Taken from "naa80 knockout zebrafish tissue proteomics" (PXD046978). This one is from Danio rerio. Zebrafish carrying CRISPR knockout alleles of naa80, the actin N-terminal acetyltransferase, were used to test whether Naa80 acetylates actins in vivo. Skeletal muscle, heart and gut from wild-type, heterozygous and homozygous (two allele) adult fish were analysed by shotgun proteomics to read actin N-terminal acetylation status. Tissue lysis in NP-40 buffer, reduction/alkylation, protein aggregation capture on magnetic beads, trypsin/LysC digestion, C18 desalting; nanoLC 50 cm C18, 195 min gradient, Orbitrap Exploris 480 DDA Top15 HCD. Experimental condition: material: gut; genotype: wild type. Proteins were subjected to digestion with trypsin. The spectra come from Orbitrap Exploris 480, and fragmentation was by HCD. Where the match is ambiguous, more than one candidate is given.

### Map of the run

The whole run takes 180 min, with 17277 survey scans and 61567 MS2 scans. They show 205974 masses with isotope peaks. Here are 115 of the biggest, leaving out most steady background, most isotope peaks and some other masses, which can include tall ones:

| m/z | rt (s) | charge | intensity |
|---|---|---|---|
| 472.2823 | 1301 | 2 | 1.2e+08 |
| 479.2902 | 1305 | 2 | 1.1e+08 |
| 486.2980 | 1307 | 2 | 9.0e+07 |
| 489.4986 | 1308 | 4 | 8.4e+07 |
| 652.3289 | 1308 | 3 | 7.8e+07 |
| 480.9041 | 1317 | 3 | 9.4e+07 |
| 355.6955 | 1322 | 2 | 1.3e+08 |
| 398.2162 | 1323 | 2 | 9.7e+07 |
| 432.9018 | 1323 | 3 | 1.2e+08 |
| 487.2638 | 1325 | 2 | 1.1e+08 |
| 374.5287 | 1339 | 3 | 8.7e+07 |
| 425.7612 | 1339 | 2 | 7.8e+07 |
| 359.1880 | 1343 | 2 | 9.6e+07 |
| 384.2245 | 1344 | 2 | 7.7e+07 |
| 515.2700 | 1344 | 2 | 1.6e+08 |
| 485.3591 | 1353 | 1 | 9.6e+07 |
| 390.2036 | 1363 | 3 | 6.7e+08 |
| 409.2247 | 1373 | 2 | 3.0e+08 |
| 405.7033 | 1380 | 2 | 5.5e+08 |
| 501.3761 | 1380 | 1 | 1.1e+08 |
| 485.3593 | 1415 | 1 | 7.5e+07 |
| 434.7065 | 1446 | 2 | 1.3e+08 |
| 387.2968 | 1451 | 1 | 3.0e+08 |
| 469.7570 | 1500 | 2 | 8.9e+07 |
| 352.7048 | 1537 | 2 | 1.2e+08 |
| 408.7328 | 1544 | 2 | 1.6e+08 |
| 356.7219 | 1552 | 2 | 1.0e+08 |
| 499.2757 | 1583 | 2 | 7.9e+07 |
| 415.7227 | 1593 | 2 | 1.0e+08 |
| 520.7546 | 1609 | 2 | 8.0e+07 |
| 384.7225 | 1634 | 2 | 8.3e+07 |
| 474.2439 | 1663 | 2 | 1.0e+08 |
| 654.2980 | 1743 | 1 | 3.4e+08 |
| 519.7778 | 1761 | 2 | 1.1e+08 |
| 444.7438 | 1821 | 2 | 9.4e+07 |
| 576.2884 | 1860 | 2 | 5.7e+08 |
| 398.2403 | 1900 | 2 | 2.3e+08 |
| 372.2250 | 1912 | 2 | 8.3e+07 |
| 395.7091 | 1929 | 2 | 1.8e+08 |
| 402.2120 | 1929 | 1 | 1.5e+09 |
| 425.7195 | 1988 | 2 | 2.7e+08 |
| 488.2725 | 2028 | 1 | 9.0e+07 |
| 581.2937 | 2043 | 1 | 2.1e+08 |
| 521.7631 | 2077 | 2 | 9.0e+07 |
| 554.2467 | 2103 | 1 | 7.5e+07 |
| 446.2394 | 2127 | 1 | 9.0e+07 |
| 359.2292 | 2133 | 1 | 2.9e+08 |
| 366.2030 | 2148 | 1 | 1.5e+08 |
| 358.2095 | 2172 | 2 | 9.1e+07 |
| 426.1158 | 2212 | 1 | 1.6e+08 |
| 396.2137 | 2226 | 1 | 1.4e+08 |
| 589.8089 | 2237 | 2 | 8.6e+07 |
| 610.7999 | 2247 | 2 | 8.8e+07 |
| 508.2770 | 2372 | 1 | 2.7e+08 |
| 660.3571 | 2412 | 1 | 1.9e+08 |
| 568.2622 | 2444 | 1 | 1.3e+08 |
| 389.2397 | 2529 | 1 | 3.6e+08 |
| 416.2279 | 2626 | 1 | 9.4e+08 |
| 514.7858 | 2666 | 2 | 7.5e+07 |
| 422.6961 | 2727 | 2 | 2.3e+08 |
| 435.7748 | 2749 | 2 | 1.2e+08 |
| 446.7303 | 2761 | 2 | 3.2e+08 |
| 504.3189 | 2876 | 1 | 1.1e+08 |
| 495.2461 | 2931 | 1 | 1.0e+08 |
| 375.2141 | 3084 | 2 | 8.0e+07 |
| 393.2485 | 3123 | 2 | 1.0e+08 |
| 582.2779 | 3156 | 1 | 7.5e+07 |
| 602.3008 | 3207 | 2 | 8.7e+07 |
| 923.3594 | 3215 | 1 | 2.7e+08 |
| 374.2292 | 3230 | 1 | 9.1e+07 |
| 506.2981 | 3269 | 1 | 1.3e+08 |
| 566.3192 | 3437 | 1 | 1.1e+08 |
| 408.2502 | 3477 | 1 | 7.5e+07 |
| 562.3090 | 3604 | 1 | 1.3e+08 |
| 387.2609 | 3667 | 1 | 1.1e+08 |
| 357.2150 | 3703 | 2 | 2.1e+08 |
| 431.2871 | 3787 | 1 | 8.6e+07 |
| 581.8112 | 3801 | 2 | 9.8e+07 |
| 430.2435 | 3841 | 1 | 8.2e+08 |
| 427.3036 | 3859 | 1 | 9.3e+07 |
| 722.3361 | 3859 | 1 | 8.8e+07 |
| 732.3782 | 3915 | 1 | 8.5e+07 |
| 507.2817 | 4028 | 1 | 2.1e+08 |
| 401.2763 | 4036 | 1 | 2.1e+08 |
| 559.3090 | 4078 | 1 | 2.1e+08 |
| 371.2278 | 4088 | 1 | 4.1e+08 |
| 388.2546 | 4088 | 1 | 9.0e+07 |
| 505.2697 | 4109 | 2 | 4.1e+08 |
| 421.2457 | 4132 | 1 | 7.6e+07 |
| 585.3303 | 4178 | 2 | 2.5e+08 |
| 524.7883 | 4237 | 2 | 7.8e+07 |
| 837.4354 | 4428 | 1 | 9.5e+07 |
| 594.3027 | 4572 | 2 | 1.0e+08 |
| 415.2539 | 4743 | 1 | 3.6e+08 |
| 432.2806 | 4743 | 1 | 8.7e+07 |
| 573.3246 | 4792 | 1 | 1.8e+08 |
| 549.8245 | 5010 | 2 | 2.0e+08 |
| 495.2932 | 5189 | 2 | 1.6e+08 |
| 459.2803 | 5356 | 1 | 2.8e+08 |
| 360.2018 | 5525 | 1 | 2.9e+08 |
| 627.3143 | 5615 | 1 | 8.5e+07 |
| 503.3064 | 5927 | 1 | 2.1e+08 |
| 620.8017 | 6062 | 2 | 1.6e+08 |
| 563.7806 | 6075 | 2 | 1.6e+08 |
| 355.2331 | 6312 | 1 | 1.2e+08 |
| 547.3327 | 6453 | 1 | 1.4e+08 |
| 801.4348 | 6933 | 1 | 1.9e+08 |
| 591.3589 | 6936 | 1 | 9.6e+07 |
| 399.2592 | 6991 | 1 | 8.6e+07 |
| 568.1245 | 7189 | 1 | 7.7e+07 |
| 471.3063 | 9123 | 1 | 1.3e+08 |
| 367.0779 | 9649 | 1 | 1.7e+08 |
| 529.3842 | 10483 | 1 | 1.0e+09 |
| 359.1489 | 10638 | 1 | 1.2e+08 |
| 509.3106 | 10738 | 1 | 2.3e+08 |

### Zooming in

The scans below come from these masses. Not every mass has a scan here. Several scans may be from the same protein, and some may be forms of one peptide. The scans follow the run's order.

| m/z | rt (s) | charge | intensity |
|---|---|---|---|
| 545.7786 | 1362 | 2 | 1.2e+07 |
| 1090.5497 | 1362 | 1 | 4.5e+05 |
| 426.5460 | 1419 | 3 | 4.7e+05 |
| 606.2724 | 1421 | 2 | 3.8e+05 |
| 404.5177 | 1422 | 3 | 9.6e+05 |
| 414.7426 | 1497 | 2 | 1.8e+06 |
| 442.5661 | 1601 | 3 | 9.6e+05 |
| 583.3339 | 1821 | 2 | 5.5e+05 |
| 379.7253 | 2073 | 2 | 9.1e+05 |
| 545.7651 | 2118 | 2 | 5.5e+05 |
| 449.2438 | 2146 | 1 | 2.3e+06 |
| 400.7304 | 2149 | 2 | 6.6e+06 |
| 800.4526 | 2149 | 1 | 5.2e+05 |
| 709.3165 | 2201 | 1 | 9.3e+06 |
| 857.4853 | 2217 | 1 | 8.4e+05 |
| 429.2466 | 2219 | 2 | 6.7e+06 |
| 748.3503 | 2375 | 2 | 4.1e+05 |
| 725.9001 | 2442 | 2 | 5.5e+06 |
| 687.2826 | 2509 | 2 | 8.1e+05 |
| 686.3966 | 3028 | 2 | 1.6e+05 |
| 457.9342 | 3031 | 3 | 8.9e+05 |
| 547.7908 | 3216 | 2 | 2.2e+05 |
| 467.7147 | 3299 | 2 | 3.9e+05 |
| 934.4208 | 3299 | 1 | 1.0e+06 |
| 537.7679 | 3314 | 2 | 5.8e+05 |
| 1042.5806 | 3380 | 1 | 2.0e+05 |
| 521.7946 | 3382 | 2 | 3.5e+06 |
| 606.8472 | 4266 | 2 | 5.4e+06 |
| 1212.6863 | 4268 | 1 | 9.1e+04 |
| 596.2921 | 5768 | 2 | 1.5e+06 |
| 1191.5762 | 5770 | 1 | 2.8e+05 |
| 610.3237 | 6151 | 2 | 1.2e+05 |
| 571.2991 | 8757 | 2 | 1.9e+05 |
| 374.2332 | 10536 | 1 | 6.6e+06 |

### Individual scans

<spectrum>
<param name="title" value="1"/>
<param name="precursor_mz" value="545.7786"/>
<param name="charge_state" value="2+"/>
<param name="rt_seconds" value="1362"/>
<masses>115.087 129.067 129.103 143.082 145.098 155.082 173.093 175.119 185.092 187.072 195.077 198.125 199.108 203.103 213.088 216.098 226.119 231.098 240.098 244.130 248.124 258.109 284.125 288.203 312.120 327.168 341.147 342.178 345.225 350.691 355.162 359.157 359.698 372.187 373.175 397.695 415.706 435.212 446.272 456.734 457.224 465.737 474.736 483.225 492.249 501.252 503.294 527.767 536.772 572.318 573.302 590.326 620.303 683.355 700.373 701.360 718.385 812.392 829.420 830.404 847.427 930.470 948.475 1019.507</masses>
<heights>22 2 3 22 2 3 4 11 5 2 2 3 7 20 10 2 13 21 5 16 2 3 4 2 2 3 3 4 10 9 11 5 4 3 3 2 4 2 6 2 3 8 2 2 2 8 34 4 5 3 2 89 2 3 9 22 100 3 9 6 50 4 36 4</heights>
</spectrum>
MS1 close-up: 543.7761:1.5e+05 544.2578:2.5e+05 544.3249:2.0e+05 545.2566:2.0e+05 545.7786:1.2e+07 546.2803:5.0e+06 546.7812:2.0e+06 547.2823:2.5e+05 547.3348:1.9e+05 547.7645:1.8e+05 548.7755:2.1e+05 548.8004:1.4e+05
Call: AATEQSGTGIR, very strong, 99%
Source protein: Apoptosis-inducing factor 1, mitochondrial (aifm1, A0A8M2BCB6)
Marked peaks:
115.087  a2+
143.082  b2+
145.098  internal AT-CO
155.082  internal AT-H2O
173.093  internal AT
175.119  y1+
203.103  internal TE-CO
213.088  internal TE-H2O
216.098  internal QS
226.119  b3-H2O+
231.098  internal TE
240.098  internal EQ-H2O
244.130  b3+
258.109  internal EQ
288.203  y2+
341.147  internal TEQ-H2O
345.225  y3+
350.691  y7-H2O++
355.162  b4-H2O+
359.157  internal TEQ
359.698  y7++
373.175  b4+
415.706  y8-NH3++
446.272  y4+
465.737  y9-H2O++
483.225  b5-H2O+
501.252  y10-H2O++
503.294  y5+
536.772  precursor-H2O++
572.318  y6-H2O+
573.302  y6-NH3+
590.326  y6+
700.373  y7-H2O+
701.360  y7-NH3+
718.385  y7+
829.420  y8-H2O+
830.404  y8-NH3+
847.427  y8+
930.470  y9-H2O+
948.475  y9+
1019.507  y10+

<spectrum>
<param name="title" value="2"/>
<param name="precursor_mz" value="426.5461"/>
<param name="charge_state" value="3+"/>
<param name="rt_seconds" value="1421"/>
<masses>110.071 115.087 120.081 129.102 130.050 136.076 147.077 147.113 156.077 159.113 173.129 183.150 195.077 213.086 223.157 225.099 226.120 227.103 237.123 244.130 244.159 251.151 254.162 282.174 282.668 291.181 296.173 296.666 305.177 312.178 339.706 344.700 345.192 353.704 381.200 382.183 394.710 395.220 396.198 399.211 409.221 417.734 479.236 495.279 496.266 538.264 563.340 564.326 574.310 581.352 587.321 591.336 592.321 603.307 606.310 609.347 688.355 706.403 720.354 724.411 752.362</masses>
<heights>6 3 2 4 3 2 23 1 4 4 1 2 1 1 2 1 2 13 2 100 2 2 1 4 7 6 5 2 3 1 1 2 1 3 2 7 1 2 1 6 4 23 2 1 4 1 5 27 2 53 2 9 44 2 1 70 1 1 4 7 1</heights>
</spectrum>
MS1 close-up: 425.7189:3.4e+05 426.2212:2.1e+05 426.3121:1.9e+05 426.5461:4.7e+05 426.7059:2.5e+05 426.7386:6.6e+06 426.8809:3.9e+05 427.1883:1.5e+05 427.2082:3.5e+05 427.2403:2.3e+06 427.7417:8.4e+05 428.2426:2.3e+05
Call: EELSVNDDKTK, very weak, 35%
Source protein: Ran-specific GTPase-activating protein (ranbp1, Q6NWK3), if the peptide is right
Marked peaks:
129.102  y1-H2O+
147.113  y1+
606.310  y5+
720.354  y6+

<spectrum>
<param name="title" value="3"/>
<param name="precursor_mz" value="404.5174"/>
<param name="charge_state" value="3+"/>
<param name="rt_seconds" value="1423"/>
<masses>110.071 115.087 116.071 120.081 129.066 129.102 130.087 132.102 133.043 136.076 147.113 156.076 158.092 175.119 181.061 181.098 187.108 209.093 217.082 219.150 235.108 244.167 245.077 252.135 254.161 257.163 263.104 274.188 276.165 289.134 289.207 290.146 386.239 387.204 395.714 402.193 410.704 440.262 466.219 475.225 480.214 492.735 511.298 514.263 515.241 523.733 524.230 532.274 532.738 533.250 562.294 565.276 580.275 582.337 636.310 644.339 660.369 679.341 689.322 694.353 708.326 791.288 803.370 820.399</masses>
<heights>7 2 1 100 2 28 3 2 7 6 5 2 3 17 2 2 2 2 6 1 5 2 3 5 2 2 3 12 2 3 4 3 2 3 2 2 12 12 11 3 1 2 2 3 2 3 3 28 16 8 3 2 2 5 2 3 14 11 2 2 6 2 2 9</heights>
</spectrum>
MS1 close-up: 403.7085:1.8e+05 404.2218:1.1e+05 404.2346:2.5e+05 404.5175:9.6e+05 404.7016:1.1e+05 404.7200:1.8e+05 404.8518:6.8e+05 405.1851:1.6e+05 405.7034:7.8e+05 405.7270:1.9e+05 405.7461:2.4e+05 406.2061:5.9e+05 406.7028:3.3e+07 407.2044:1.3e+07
Call: FDEC[Carbamidomethyl]KEEVR, very strong, 99%
Source protein: Ran-specific GTPase-activating protein (ranbp1, Q6NWK3)
Marked peaks:
120.081  imm(F)
133.043  imm(C(cam))
158.092  y1-NH3+
175.119  y1+
217.082  internal DE-CO
235.108  a2+
245.077  internal DE
257.163  y2-NH3+
263.104  b2+
274.188  y2+
289.134  internal C[Carbamidomethyl]K
402.193  y6-NH3++
410.704  y6++
466.219  y7-H2O++
475.225  y7++
514.263  y4-H2O+
523.733  y8-H2O++
524.230  y8-NH3++
532.274  y4+
532.738  y8++
660.369  y5+
803.370  y6-NH3+
820.399  y6+

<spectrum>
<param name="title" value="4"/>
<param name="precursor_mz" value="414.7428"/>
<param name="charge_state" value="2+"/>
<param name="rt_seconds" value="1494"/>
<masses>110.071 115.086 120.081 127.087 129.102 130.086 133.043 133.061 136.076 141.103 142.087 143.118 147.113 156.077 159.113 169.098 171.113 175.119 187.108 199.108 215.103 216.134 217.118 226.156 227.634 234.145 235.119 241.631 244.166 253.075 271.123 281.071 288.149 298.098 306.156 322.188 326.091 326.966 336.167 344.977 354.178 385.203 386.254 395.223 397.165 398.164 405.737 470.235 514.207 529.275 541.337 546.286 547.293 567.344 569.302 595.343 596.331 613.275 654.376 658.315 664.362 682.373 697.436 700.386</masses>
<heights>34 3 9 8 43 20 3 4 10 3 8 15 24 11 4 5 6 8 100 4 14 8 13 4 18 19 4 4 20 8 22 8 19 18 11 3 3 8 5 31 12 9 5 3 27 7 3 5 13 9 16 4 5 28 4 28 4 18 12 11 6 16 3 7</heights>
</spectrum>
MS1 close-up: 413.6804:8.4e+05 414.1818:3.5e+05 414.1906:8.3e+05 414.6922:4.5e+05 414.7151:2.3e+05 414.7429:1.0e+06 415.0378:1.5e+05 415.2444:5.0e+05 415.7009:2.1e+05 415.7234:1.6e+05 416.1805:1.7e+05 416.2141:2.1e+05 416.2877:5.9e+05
Call: MRPPLSK, very strong, 99%
Source protein: Apoptosis-inducing factor 1, mitochondrial (aifm1, A0A8M2BCB6)
Marked peaks:
129.102  y1-H2O+
130.086  y1-NH3+
147.113  y1+
216.134  y2-H2O+
217.118  y2-NH3+
234.145  y2+
241.631  b4++
271.123  b2-NH3+
288.149  b2+
385.203  b3+
405.737  precursor-H2O++
541.337  y5+
567.344  a5+
595.343  b5+
654.376  a6+
664.362  b6-H2O+
682.373  b6+
697.436  y6+

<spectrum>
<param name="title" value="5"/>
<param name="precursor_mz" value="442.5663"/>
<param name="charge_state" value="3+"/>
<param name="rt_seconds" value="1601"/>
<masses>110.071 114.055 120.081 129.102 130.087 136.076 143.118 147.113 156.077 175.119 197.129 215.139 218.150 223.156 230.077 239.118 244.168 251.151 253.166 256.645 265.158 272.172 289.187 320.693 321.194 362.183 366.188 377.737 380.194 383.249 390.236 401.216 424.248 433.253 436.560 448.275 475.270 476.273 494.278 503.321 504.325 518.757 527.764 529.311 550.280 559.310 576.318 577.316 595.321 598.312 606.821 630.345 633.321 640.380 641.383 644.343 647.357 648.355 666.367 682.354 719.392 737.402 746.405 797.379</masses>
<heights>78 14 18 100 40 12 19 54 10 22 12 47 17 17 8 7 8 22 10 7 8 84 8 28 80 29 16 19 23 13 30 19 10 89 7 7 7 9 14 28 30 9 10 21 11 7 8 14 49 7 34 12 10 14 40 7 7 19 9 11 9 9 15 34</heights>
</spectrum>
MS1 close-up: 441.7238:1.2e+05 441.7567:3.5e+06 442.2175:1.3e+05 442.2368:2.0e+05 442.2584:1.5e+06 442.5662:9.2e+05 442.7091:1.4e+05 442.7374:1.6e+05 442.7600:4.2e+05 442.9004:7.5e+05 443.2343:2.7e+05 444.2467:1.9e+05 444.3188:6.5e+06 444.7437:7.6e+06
Call: [Acetyl]-ALRPDSDKEPR, very strong, 99%
Source protein: Chloride intracellular channel protein (clic2, Q6DGV0)
Marked peaks:
114.055  b1+
175.119  y1+
256.645  y4-NH3++
265.158  y4++
272.172  y2+
366.188  y6++
401.216  y3+
436.560  precursor-H2O+++
518.757  b9-H2O++
527.764  b9++
529.311  y4+
550.280  y9++
577.316  b5-H2O+
595.321  b5+
598.312  y10-NH3++
606.821  y10++
644.343  y5+
682.354  b6+
797.379  b7+
Likely interfering peptide: ELHITAAK, charge 2, m/z 441.76; its peaks: y1+ 147.113, y2+ 218.150, y3+ 289.187, b3+ 380.194, y4+ 390.236, y5+ 503.321, y6+ 640.380

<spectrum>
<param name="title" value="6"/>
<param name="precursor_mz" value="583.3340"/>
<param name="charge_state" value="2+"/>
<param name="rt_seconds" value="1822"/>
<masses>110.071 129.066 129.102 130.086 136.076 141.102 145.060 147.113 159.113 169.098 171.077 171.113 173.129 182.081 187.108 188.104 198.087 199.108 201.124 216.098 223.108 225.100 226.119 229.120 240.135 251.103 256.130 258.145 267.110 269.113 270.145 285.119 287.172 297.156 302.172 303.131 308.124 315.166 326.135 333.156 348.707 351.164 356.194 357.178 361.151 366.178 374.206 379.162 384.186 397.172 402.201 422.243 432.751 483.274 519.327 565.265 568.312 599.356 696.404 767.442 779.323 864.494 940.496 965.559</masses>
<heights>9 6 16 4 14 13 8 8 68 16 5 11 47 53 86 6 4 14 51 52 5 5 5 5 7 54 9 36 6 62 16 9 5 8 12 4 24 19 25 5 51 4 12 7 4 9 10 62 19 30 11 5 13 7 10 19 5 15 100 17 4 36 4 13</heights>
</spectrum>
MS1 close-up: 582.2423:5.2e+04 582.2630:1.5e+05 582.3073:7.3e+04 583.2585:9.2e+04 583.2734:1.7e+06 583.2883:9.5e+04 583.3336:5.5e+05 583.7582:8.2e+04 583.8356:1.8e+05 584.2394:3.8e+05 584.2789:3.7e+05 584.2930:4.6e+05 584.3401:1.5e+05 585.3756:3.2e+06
Call: TVTPAPPVQQK, very strong, 99%
Source protein: Apoptosis-inducing factor 1, mitochondrial (aifm1, A0A8M2BCB6)
Marked peaks:
129.102  y1-H2O+
130.086  y1-NH3+
147.113  y1+
173.129  a2+
201.124  b2+
258.145  y2-NH3+
270.145  internal TPA
302.172  b3+
348.707  y6++
356.194  internal VQQ
422.243  internal PPVQ
432.751  y8++
483.274  y9++
599.356  y5+
696.404  y6+
767.442  y7+
864.494  y8+

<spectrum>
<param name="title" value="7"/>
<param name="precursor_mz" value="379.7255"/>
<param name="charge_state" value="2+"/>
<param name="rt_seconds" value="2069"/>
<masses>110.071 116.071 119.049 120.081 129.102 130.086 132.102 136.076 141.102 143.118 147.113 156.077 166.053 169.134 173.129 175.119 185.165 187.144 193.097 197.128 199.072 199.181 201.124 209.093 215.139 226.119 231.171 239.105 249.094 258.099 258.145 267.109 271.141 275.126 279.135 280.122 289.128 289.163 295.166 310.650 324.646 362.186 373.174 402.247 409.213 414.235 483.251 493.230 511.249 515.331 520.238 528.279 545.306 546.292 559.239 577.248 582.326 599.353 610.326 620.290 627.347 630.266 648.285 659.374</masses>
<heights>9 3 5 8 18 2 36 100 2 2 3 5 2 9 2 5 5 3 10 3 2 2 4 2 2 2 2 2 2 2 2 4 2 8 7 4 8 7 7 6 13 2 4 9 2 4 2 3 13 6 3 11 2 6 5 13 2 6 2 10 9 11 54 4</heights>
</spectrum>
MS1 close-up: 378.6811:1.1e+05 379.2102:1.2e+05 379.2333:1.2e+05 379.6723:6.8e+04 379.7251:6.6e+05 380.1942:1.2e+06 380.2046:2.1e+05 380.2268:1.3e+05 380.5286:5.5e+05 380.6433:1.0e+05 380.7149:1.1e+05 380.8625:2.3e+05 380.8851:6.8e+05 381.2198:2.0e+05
Call: KEGVNVI, strong, 95%
Source protein: Apoptosis-inducing factor 1, mitochondrial (aifm1, A0A8M2BCB6)
Marked peaks:
132.102  y1+
231.171  y2+
258.145  b2+
414.235  b4+
511.249  b5-NH3+
528.279  b5+
599.353  a6+
610.326  b6-NH3+
627.347  b6+

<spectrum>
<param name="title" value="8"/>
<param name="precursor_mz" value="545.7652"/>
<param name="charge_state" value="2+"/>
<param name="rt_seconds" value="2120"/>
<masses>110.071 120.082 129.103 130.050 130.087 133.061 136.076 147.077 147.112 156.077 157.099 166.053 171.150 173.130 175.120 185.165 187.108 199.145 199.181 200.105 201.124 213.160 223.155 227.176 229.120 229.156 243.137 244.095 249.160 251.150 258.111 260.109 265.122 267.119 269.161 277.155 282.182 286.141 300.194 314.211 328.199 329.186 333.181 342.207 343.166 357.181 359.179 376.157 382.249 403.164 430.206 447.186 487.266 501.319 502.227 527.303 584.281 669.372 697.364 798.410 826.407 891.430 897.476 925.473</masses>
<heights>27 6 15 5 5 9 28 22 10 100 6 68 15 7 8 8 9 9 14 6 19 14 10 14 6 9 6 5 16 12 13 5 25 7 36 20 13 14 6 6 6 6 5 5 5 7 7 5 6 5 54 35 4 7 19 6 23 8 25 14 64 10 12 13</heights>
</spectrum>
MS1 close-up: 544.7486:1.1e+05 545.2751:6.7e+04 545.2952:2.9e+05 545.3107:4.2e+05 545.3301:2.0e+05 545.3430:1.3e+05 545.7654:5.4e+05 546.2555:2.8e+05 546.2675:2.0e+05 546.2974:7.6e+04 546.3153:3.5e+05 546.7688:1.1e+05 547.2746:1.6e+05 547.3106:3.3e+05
Call: RSADPGLEVM[Oxidation], very strong, 99%
Source protein: Apoptosis-inducing factor 1, mitochondrial (aifm1, A0A8M2BCB6)
Marked peaks:
166.053  y1+
201.124  y2-CH4SO+
265.122  y2+
376.157  y3-H2O+
430.206  b4+
584.281  b6+
669.372  a7+
697.364  b7+
798.410  a8+
826.407  b8+
897.476  a9+
925.473  b9+

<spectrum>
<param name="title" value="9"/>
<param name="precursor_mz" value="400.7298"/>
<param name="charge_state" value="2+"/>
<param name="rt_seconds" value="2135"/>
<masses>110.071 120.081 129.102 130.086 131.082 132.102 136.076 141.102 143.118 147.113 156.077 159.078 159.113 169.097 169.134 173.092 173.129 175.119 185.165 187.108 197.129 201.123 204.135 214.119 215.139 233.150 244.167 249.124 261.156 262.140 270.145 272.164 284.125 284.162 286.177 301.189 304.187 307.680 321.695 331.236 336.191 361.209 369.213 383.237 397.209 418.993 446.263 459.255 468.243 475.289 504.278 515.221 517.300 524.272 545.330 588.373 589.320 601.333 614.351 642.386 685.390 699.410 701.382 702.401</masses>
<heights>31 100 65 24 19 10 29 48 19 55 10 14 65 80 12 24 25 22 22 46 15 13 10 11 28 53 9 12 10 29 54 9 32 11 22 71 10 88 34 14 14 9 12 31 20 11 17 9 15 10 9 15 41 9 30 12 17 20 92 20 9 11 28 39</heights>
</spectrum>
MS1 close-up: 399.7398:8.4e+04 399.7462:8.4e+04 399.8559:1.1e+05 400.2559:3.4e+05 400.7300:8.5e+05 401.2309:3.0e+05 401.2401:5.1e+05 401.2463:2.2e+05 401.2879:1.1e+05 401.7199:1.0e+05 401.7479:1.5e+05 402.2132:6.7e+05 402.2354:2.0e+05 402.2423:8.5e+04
Call: VSPADLAK, very strong, 99%
Source protein: Apoptosis-inducing factor 1, mitochondrial (aifm1, A0A8M2BCB6)
Marked peaks:
129.102  y1-H2O+
130.086  y1-NH3+
147.113  y1+
159.113  a2+
169.097  b2-H2O+
187.108  b2+
201.123  y2-NH3+
284.125  internal PAD
284.162  b3+
307.680  y6++
331.236  y3+
397.209  internal PADL
446.263  y4+
468.243  internal PADLA
517.300  y5+
614.351  y6+
701.382  y7+

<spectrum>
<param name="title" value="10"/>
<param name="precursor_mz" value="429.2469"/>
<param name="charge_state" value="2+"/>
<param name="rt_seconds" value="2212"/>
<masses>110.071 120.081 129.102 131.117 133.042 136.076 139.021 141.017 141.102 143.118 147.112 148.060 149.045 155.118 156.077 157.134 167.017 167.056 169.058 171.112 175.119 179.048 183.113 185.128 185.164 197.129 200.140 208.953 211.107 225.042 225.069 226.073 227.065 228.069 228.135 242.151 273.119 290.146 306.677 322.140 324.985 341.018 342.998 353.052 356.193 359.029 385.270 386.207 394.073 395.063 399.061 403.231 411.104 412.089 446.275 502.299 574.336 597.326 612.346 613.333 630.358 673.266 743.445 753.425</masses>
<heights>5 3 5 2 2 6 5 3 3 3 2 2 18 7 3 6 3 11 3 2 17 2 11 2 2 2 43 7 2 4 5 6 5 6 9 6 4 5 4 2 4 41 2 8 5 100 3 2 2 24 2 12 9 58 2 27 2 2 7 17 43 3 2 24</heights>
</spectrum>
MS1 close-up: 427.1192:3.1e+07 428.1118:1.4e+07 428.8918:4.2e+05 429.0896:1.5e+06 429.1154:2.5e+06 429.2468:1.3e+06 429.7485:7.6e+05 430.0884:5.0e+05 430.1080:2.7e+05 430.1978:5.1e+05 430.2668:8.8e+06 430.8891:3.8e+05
Call: NLQVIDR, very strong, 99%
Source protein: Apoptosis-inducing factor 1, mitochondrial (aifm1, A0A8M2BCB6)
Marked peaks:
175.119  y1+
200.140  a2+
211.107  b2-NH3+
228.135  b2+
273.119  y2-NH3+
290.146  y2+
306.677  y5-H2O++
356.193  b3+
386.207  y3-NH3+
403.231  y3+
502.299  y4+
612.346  y5-H2O+
613.333  y5-NH3+
630.358  y5+
743.445  y6+

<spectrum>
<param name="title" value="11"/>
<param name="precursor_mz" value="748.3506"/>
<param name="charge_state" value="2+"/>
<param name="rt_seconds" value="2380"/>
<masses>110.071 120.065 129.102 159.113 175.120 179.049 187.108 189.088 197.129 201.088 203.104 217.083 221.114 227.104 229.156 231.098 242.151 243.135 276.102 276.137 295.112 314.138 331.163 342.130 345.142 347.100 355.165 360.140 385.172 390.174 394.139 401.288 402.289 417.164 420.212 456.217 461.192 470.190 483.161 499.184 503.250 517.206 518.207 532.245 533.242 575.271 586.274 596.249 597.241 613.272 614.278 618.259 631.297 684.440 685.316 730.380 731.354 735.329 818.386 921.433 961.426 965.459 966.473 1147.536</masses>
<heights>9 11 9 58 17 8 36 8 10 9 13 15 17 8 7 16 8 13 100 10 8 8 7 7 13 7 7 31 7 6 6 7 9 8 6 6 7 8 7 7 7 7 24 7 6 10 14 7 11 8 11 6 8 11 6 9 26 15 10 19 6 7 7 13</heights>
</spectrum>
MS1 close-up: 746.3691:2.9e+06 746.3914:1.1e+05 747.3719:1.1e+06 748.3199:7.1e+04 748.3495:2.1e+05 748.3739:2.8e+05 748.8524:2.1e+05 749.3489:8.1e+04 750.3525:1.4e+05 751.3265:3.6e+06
Call: SVSEQFKDPEQTT, very strong, 99%
Source protein: ATPase GET3 (get3, Q6IQE5)
Marked peaks:
120.065  y1+
159.113  a2+
187.108  b2+
203.104  y2-H2O+
221.114  y2+
331.163  y3-H2O+
342.130  internal DPE
345.142  internal SEQ
385.172  b4-H2O+
461.192  y4-NH3+
470.190  internal DPEQ
575.271  y5+
818.386  y7+
921.433  b8+
965.459  y8+
1147.536  b10+

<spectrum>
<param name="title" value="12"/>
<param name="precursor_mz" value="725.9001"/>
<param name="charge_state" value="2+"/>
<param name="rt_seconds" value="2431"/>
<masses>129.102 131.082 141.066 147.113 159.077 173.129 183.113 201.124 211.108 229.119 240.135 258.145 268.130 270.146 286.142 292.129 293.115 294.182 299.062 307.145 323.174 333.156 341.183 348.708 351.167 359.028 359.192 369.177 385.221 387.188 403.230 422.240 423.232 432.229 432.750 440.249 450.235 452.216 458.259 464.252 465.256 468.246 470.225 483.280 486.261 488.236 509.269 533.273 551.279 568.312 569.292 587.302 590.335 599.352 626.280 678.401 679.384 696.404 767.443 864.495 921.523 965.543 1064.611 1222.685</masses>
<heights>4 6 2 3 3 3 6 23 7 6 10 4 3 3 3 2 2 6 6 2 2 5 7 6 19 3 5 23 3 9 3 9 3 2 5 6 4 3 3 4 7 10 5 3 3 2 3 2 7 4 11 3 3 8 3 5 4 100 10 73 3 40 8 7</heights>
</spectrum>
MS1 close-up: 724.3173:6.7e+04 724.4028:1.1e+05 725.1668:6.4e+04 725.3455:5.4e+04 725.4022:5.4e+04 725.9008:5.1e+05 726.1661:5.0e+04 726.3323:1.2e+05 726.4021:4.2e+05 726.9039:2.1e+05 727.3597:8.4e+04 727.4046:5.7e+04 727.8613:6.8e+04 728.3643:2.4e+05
Relative to scan 6, the neutral mass is about 285.13 Da heavier. Shared peaks include scan 6's y1+, y5+, y6+, y7+, y8+, y8++ and y9++. Shifted by that mass: scan 6's b2+ to 486.261 (b5+ here), b3+ to 587.302 (b6+ here).
Call: EVGTVTPAPPVQQK, very strong, 99%
Source protein: Apoptosis-inducing factor 1, mitochondrial (aifm1, A0A8M2BCB6)
Marked peaks:
129.102  y1-H2O+
131.082  internal GT-CO
141.066  internal GT-H2O
147.113  y1+
159.077  internal GT
201.124  a2+
211.108  b2-H2O+
229.119  b2+
258.145  a3+
268.130  b3-H2O+
270.146  internal TPA
286.142  b3+
294.182  internal PPV
359.192  a4+
369.177  b4-H2O+
385.221  y3-H2O+
387.188  b4+
403.230  y3+
422.240  internal PPVQ
432.750  y8++
458.259  a5+
468.246  b5-H2O+
483.280  y9++
486.261  b5+
569.292  b6-H2O+
587.302  b6+
599.352  y5+
679.384  y6-NH3+
696.404  y6+
767.443  y7+
864.495  y8+
965.543  y9+
1064.611  y10+
1222.685  y12+

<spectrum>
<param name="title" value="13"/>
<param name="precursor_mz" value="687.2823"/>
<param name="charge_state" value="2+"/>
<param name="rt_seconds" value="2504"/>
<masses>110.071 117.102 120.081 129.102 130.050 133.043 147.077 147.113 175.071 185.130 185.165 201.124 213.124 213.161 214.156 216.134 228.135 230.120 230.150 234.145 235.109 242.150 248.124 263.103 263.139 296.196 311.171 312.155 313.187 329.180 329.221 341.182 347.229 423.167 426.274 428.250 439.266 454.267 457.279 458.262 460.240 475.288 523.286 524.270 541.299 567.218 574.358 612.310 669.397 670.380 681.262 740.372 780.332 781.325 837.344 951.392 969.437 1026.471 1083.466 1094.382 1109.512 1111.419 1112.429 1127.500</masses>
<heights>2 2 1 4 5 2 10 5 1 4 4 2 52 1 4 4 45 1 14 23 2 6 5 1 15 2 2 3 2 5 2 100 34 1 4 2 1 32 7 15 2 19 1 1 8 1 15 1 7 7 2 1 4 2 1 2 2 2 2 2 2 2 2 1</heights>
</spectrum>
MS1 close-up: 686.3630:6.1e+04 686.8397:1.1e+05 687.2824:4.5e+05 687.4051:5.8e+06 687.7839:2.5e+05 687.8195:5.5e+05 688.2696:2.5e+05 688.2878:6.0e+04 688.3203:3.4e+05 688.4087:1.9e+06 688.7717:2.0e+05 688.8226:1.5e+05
Call: AGHDGENVGNC[Carbamidomethyl]PF, strong, 85%
Source protein: Chloride intracellular channel protein (clic2, Q6DGV0)
Marked peaks:
110.071  imm(H)
120.081  imm(F)
133.043  imm(C(cam))
263.139  y2+
423.167  y3+
567.218  b6+
681.262  b7+
780.332  b8+
837.344  b9+
951.392  b10+
1094.382  b11-NH3+
1111.419  b11+
1112.429  b11+ isotope

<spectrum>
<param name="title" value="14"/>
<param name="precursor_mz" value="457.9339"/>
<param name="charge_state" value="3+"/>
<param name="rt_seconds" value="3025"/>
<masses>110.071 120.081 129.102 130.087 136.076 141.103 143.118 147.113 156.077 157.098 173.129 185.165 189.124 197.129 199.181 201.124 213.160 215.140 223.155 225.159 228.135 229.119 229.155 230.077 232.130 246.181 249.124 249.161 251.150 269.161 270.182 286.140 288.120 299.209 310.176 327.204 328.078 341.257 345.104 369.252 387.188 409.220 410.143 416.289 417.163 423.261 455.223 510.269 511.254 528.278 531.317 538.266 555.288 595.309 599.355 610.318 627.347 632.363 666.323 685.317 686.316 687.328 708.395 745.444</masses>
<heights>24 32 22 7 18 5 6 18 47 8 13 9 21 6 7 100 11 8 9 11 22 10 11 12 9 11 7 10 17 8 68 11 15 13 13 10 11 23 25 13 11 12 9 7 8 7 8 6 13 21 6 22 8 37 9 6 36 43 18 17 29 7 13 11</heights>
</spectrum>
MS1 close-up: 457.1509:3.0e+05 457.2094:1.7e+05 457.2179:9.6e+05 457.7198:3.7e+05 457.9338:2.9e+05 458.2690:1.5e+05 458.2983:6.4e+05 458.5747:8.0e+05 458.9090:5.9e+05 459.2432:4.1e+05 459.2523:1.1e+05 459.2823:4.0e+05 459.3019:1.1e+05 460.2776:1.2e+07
Relative to scan 7, the neutral mass is about 613.34 Da heavier. The peaks in common include that scan's b5+ and b6+. Moved by the same mass: that scan's y1+ to 745.444 (y7+ here).
Call: KEGVNVITDAVVK, very strong, 99%
Source protein: Apoptosis-inducing factor 1, mitochondrial (aifm1, A0A8M2BCB6)
Marked peaks:
129.102  y1-H2O+
130.087  y1-NH3+
147.113  y1+
173.129  y3++
229.155  y2-NH3+
246.181  y2+
270.182  internal AVV
286.140  internal EGV
288.120  internal TDA
327.204  internal NVI
387.188  internal TDAV
416.289  y4+
510.269  b5-H2O+
511.254  b5-NH3+
528.278  b5+
531.317  y5+
599.355  a6+
610.318  b6-NH3+
627.347  b6+
632.363  y6+
745.444  y7+

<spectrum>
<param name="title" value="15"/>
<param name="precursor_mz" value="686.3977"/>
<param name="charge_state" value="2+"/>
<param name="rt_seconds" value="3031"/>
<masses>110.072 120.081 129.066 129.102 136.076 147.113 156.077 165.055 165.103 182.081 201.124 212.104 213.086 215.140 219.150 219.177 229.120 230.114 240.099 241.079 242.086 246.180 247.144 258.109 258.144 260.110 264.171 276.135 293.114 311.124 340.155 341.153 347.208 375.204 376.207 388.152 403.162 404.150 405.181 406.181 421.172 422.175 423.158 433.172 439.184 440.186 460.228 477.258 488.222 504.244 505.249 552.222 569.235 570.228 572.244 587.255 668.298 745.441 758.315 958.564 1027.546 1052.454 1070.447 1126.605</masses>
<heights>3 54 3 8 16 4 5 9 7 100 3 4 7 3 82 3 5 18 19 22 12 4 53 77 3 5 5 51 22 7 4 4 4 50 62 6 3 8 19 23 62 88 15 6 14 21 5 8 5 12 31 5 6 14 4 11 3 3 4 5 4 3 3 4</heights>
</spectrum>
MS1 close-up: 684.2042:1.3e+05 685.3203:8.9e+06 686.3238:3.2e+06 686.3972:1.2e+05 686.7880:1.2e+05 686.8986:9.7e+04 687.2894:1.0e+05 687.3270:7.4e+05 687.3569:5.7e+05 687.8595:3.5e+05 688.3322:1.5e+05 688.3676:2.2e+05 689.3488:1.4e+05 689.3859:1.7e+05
The same neutral mass as scan 14, in a different charge state and at about the same time. Shared peaks include scan 14's y1+, y2+ and y7+.
Call: KEGVNVITDAVVK, strong, 90%
Source protein: Apoptosis-inducing factor 1, mitochondrial (aifm1, A0A8M2BCB6)
Marked peaks:
129.102  y1-H2O+
147.113  y1+
246.180  y2+
258.144  b2+
745.441  y7+
958.564  y9+
1027.546  b10+
1126.605  b11+

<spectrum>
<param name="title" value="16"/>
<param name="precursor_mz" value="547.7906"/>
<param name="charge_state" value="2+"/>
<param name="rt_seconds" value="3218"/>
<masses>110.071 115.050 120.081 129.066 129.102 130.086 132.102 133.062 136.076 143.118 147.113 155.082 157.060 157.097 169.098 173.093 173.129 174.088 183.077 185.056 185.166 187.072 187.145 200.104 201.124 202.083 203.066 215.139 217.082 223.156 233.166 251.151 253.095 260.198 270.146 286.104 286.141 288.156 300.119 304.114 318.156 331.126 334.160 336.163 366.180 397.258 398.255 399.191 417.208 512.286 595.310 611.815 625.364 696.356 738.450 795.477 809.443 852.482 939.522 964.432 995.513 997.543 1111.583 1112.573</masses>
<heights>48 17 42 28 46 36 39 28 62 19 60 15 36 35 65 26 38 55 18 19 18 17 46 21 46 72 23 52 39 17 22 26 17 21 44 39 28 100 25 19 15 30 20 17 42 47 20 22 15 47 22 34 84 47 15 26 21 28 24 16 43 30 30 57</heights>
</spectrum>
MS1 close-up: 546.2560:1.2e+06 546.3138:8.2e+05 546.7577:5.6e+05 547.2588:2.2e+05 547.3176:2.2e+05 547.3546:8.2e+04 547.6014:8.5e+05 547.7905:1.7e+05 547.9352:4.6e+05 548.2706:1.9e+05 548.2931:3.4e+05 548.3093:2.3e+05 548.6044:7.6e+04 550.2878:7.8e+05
Call: VGEITAETFK, very strong, 99%
Source protein: GTPase IMAP family member 8 (LOC110439949, A0A8M9QI29)
Marked peaks:
120.081  imm(F)
129.102  a2+
130.086  y1-NH3+
147.113  y1+
157.097  b2+
286.141  b3+
595.310  y5+
696.356  y6+
809.443  y7+
995.513  y9+

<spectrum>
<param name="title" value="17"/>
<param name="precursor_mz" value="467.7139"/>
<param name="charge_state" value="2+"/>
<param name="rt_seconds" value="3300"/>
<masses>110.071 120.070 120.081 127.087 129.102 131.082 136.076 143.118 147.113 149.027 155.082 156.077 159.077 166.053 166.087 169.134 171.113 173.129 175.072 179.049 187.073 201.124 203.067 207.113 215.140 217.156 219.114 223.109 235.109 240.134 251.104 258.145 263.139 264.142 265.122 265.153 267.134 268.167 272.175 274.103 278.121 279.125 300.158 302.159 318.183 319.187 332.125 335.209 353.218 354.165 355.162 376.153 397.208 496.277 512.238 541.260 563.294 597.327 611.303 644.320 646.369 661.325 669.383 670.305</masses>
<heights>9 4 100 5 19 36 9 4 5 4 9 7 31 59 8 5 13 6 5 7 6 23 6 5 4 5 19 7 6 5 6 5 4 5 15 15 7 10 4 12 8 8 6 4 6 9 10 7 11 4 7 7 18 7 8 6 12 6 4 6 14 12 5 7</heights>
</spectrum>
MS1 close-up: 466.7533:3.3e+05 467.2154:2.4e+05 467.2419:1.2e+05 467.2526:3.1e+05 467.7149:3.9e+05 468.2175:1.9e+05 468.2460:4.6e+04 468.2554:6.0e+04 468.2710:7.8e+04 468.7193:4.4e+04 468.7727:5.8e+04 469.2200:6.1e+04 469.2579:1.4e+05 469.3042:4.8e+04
Against scan 8, this peptide measures about 156.10 Da lighter. Recurring here: that scan's y1+ and y2+. Moved by the same mass: that scan's b4+ to 274.103 (b3+ here), b7+ to 541.260 (b6+ here), b8+ to 670.305 (b7+ here).
Call: SADPGLEVM[Oxidation], very strong, 99%
Source protein: Apoptosis-inducing factor 1, mitochondrial (aifm1, A0A8M2BCB6)
Marked peaks:
131.082  a2+
159.077  b2+
166.053  y1+
201.124  y2-CH4SO+
265.122  y2+
268.167  internal PGL
274.103  b3+
300.158  internal GLE
376.153  y3-H2O+
397.208  internal PGLE
496.277  internal PGLEV
541.260  b6+
597.327  y6-CH4SO+
661.325  y6+
670.305  b7+

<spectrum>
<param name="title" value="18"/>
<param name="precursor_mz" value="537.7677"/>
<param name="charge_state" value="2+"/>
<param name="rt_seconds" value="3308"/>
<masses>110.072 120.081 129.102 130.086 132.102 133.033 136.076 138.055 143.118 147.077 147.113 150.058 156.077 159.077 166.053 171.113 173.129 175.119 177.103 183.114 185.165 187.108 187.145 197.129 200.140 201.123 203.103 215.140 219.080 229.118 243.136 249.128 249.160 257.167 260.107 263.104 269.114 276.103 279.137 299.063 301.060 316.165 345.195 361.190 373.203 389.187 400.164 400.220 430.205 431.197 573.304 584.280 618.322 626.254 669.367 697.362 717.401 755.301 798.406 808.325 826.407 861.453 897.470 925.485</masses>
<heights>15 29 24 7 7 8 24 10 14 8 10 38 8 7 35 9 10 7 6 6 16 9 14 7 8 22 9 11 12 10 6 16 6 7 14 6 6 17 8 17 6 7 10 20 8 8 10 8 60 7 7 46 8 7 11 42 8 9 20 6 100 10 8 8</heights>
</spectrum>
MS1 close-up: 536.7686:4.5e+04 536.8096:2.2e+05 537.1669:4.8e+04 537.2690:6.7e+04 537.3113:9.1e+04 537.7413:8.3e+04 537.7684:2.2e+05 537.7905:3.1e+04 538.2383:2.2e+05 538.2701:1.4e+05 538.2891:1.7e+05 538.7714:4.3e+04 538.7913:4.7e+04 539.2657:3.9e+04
Against scan 8, this peptide measures about 16.00 Da lighter. Recurring here: that scan's b4+, b6+, b7+, b8+ and b9+. Moved by the same mass: that scan's y1+ to 150.058, y2+ to 249.128.
Call: RSADPGLEVM, very strong, 99%
Source protein: Apoptosis-inducing factor 1, mitochondrial (aifm1, A0A8M2BCB6)
Marked peaks:
150.058  y1+
249.128  y2+
430.205  b4+
584.280  b6+
669.367  a7+
697.362  b7+
798.406  a8+
826.407  b8+
925.485  b9+

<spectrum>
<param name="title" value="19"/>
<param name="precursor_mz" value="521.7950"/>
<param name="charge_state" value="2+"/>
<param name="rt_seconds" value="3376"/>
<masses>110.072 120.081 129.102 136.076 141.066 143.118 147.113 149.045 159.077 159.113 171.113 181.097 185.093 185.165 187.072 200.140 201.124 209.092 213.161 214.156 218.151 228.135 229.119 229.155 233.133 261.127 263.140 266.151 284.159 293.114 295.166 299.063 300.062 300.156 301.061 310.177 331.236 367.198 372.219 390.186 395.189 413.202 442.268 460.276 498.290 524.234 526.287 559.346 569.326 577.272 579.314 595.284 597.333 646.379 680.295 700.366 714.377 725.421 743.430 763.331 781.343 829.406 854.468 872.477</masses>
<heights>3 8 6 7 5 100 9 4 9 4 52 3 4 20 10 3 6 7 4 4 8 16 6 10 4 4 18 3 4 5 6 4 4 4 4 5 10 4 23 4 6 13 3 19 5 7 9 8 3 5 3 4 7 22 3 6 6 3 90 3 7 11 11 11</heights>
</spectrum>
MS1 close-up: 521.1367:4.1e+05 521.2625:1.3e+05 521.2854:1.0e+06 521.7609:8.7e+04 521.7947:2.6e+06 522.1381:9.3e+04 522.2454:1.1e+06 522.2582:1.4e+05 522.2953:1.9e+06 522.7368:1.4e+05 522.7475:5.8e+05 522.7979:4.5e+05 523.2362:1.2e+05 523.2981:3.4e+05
Call: GLEPSVELAK, very strong, 99%
Source protein: Apoptosis-inducing factor 1, mitochondrial (aifm1, A0A8M2BCB6)
Marked peaks:
129.102  y1-H2O+
143.118  a2+
147.113  y1+
171.113  b2+
185.093  internal PS
200.140  y2-H2O+
201.124  y2-NH3+
218.151  y2+
229.119  internal VE
266.151  internal PSV-H2O
284.159  internal PSV
300.156  b3+
331.236  y3+
372.219  y7++
413.202  internal EPSV
442.268  y4-H2O+
460.276  y4+
526.287  internal PSVEL
559.346  y5+
646.379  y6+
725.421  y7-H2O+
743.430  y7+
854.468  y8-H2O+
872.477  y8+

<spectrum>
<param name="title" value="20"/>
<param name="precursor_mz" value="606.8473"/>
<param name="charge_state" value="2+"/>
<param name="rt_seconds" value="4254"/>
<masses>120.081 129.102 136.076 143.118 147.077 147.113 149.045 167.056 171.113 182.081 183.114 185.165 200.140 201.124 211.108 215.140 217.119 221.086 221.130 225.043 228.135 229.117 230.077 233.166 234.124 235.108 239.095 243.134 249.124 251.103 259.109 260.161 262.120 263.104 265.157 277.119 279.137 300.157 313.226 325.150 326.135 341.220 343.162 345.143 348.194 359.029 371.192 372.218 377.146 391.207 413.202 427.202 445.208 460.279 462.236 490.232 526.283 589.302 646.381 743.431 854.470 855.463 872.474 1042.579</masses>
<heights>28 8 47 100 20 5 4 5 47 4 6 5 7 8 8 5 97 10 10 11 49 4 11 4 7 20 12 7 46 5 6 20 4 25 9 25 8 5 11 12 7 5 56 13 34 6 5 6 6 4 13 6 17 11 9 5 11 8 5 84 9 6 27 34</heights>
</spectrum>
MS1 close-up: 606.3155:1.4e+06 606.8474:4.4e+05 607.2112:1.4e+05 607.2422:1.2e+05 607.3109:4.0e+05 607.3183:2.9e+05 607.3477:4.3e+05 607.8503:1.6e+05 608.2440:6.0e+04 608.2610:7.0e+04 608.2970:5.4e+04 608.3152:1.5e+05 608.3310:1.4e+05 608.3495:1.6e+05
Compared with scan 19, this peptide measures about 170.10 Da heavier. Recurring here: scan 19's y1+, y4+, y6+, y7+, y7++ and y8+. Moved by the same mass: that scan's b2+ to 341.220 (b4+ here).
Call: AVGLEPSVELAK, very strong, 99%
Source protein: Apoptosis-inducing factor 1, mitochondrial (aifm1, A0A8M2BCB6)
Marked peaks:
129.102  y1-H2O+
143.118  a2+
147.113  y1+
171.113  b2+
200.140  a3+
201.124  y2-NH3+
228.135  b3+
300.157  internal GLE
313.226  y3-H2O+
341.220  b4+
372.218  y7++
413.202  internal EPSV
460.279  y4+
646.381  y6+
743.431  y7+
854.470  y8-H2O+
872.474  y8+
1042.579  y10+

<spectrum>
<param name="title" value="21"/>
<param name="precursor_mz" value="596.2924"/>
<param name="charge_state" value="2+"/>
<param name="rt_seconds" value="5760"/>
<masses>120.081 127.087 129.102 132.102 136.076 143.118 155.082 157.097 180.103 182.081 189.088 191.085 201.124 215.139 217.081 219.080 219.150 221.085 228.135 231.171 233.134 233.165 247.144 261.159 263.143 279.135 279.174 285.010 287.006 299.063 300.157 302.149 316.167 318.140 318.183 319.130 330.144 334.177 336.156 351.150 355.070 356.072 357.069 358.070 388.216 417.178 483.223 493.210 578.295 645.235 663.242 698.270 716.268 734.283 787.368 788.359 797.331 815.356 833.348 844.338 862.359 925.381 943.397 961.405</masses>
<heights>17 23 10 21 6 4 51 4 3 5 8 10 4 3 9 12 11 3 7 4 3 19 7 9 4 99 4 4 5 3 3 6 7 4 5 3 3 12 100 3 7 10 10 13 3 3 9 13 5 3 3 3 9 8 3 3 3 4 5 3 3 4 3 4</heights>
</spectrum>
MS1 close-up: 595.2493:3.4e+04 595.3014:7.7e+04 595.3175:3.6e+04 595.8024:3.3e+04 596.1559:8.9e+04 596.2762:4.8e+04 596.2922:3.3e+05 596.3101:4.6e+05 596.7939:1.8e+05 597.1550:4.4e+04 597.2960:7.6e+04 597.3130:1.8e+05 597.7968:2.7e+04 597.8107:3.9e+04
Call: SESETEAVAGVL, strong, 90%
Source protein: Apoptosis-inducing factor 1, mitochondrial (aifm1, A0A8M2BCB6)
Marked peaks:
132.102  y1+
189.088  a2+
217.081  b2+
231.171  y2+
645.235  b6-H2O+
663.242  b6+
716.268  b7-H2O+
734.283  b7+
833.348  b8+
943.397  b10-H2O+
961.405  b10+

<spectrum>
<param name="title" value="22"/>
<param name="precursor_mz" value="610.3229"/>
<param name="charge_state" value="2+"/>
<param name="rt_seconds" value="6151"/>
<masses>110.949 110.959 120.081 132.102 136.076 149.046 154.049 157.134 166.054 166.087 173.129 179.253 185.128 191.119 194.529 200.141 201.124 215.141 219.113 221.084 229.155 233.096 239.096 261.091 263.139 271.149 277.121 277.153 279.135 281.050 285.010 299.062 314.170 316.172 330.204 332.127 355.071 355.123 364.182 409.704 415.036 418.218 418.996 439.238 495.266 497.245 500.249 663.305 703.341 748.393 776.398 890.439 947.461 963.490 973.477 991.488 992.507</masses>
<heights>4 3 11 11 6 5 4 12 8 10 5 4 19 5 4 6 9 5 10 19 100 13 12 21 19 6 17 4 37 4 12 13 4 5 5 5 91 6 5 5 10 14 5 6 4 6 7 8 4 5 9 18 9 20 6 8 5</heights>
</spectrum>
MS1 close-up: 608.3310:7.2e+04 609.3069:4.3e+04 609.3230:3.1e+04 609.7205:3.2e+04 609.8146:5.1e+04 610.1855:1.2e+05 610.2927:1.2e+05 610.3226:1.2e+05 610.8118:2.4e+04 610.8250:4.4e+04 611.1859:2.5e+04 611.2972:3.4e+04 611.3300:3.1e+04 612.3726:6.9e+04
Call: RLDDYLNTPL, very strong, 99%
Source protein: Chloride intracellular channel protein (clic2, Q6DGV0)
Marked peaks:
132.102  y1+
136.076  imm(Y)
229.155  y2+
330.204  y3+
500.249  b4+
776.398  b6+
890.439  b7+
963.490  a8+
973.477  b8-H2O+
991.488  b8+

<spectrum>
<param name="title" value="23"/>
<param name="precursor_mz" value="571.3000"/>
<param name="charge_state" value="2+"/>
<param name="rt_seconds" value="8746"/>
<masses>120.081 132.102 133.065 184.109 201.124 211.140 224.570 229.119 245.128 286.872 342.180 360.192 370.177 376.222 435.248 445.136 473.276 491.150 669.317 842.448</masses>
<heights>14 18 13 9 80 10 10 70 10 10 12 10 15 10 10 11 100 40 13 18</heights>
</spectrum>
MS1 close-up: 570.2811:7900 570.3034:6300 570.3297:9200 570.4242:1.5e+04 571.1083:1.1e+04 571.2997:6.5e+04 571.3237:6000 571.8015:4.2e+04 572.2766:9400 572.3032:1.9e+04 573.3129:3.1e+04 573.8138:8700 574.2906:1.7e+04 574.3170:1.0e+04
Call: DLAPGTNPPFL, very strong, 99%
Source protein: Chloride intracellular channel protein (clic2, Q6DGV0)
Marked peaks:
120.081  imm(F)
132.102  y1+
201.124  a2+
229.119  b2+
245.128  internal PF
342.180  internal PPF
376.222  y3+
473.276  y4+
669.317  b7+
842.448  y8+

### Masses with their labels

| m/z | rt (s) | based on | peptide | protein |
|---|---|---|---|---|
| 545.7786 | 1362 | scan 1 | AATEQSGTGIR | aifm1 |
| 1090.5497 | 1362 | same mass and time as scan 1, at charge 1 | AATEQSGTGIR | aifm1 |
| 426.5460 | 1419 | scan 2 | EELSVNDDKTK (only a guess) | ranbp1, if the peptide is right |
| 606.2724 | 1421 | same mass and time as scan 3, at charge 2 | FDEC[Carbamidomethyl]KEEVR | ranbp1 |
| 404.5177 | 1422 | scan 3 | FDEC[Carbamidomethyl]KEEVR | ranbp1 |
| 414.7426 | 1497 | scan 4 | MRPPLSK | aifm1 |
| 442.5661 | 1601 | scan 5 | [Acetyl]-ALRPDSDKEPR | clic2 |
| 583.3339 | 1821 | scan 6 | TVTPAPPVQQK | aifm1 |
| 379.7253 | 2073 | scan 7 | KEGVNVI | aifm1 |
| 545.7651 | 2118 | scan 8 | RSADPGLEVM[Oxidation] | aifm1 |
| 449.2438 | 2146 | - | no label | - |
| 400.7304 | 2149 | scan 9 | VSPADLAK | aifm1 |
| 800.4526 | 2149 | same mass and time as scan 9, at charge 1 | VSPADLAK | aifm1 |
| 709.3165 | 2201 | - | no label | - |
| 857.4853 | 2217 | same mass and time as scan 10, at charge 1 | NLQVIDR | aifm1 |
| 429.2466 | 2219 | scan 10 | NLQVIDR | aifm1 |
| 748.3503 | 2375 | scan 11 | SVSEQFKDPEQTT | get3 |
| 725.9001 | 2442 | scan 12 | EVGTVTPAPPVQQK | aifm1 |
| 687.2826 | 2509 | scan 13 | AGHDGENVGNC[Carbamidomethyl]PF | clic2 |
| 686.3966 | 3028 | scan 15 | KEGVNVITDAVVK | aifm1 |
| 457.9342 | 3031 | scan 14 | KEGVNVITDAVVK | aifm1 |
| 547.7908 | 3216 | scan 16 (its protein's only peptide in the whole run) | VGEITAETFK | GTPase IMAP family member 8 (A0A8M9QI29) (rests on one peptide) |
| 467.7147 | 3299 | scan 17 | SADPGLEVM[Oxidation] | aifm1 |
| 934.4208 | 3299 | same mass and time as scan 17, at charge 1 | SADPGLEVM[Oxidation] | aifm1 |
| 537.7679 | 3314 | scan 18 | RSADPGLEVM | aifm1 |
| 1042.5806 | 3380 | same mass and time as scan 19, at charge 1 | GLEPSVELAK | aifm1 |
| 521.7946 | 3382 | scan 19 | GLEPSVELAK | aifm1 |
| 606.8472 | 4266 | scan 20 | AVGLEPSVELAK | aifm1 |
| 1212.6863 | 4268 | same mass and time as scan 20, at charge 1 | AVGLEPSVELAK | aifm1 |
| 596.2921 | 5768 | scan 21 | SESETEAVAGVL | aifm1 |
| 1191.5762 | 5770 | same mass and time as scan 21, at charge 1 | SESETEAVAGVL | aifm1 |
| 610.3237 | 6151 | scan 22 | RLDDYLNTPL | clic2 |
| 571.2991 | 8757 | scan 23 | DLAPGTNPPFL | clic2 |
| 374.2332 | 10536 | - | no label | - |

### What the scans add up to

- Scans 1, 4, 6, 7, 8, 9, 10, 12, 14, 15, 17, 18, 19, 20 and 21: 13 peptides of Apoptosis-inducing factor 1, mitochondrial (aifm1, A0A8M2BCB6). These scans cover residues 308-314, 349-356, 403-409, 459-468, 495-507, 534-545 and 656-692 of its 748 residues.
- Scans 5, 13, 22 and 23: 4 peptides of Chloride intracellular channel protein (clic2, Q6DGV0). These scans cover residues 2-12, 19-31, 62-72 and 142-151 of its 239 residues.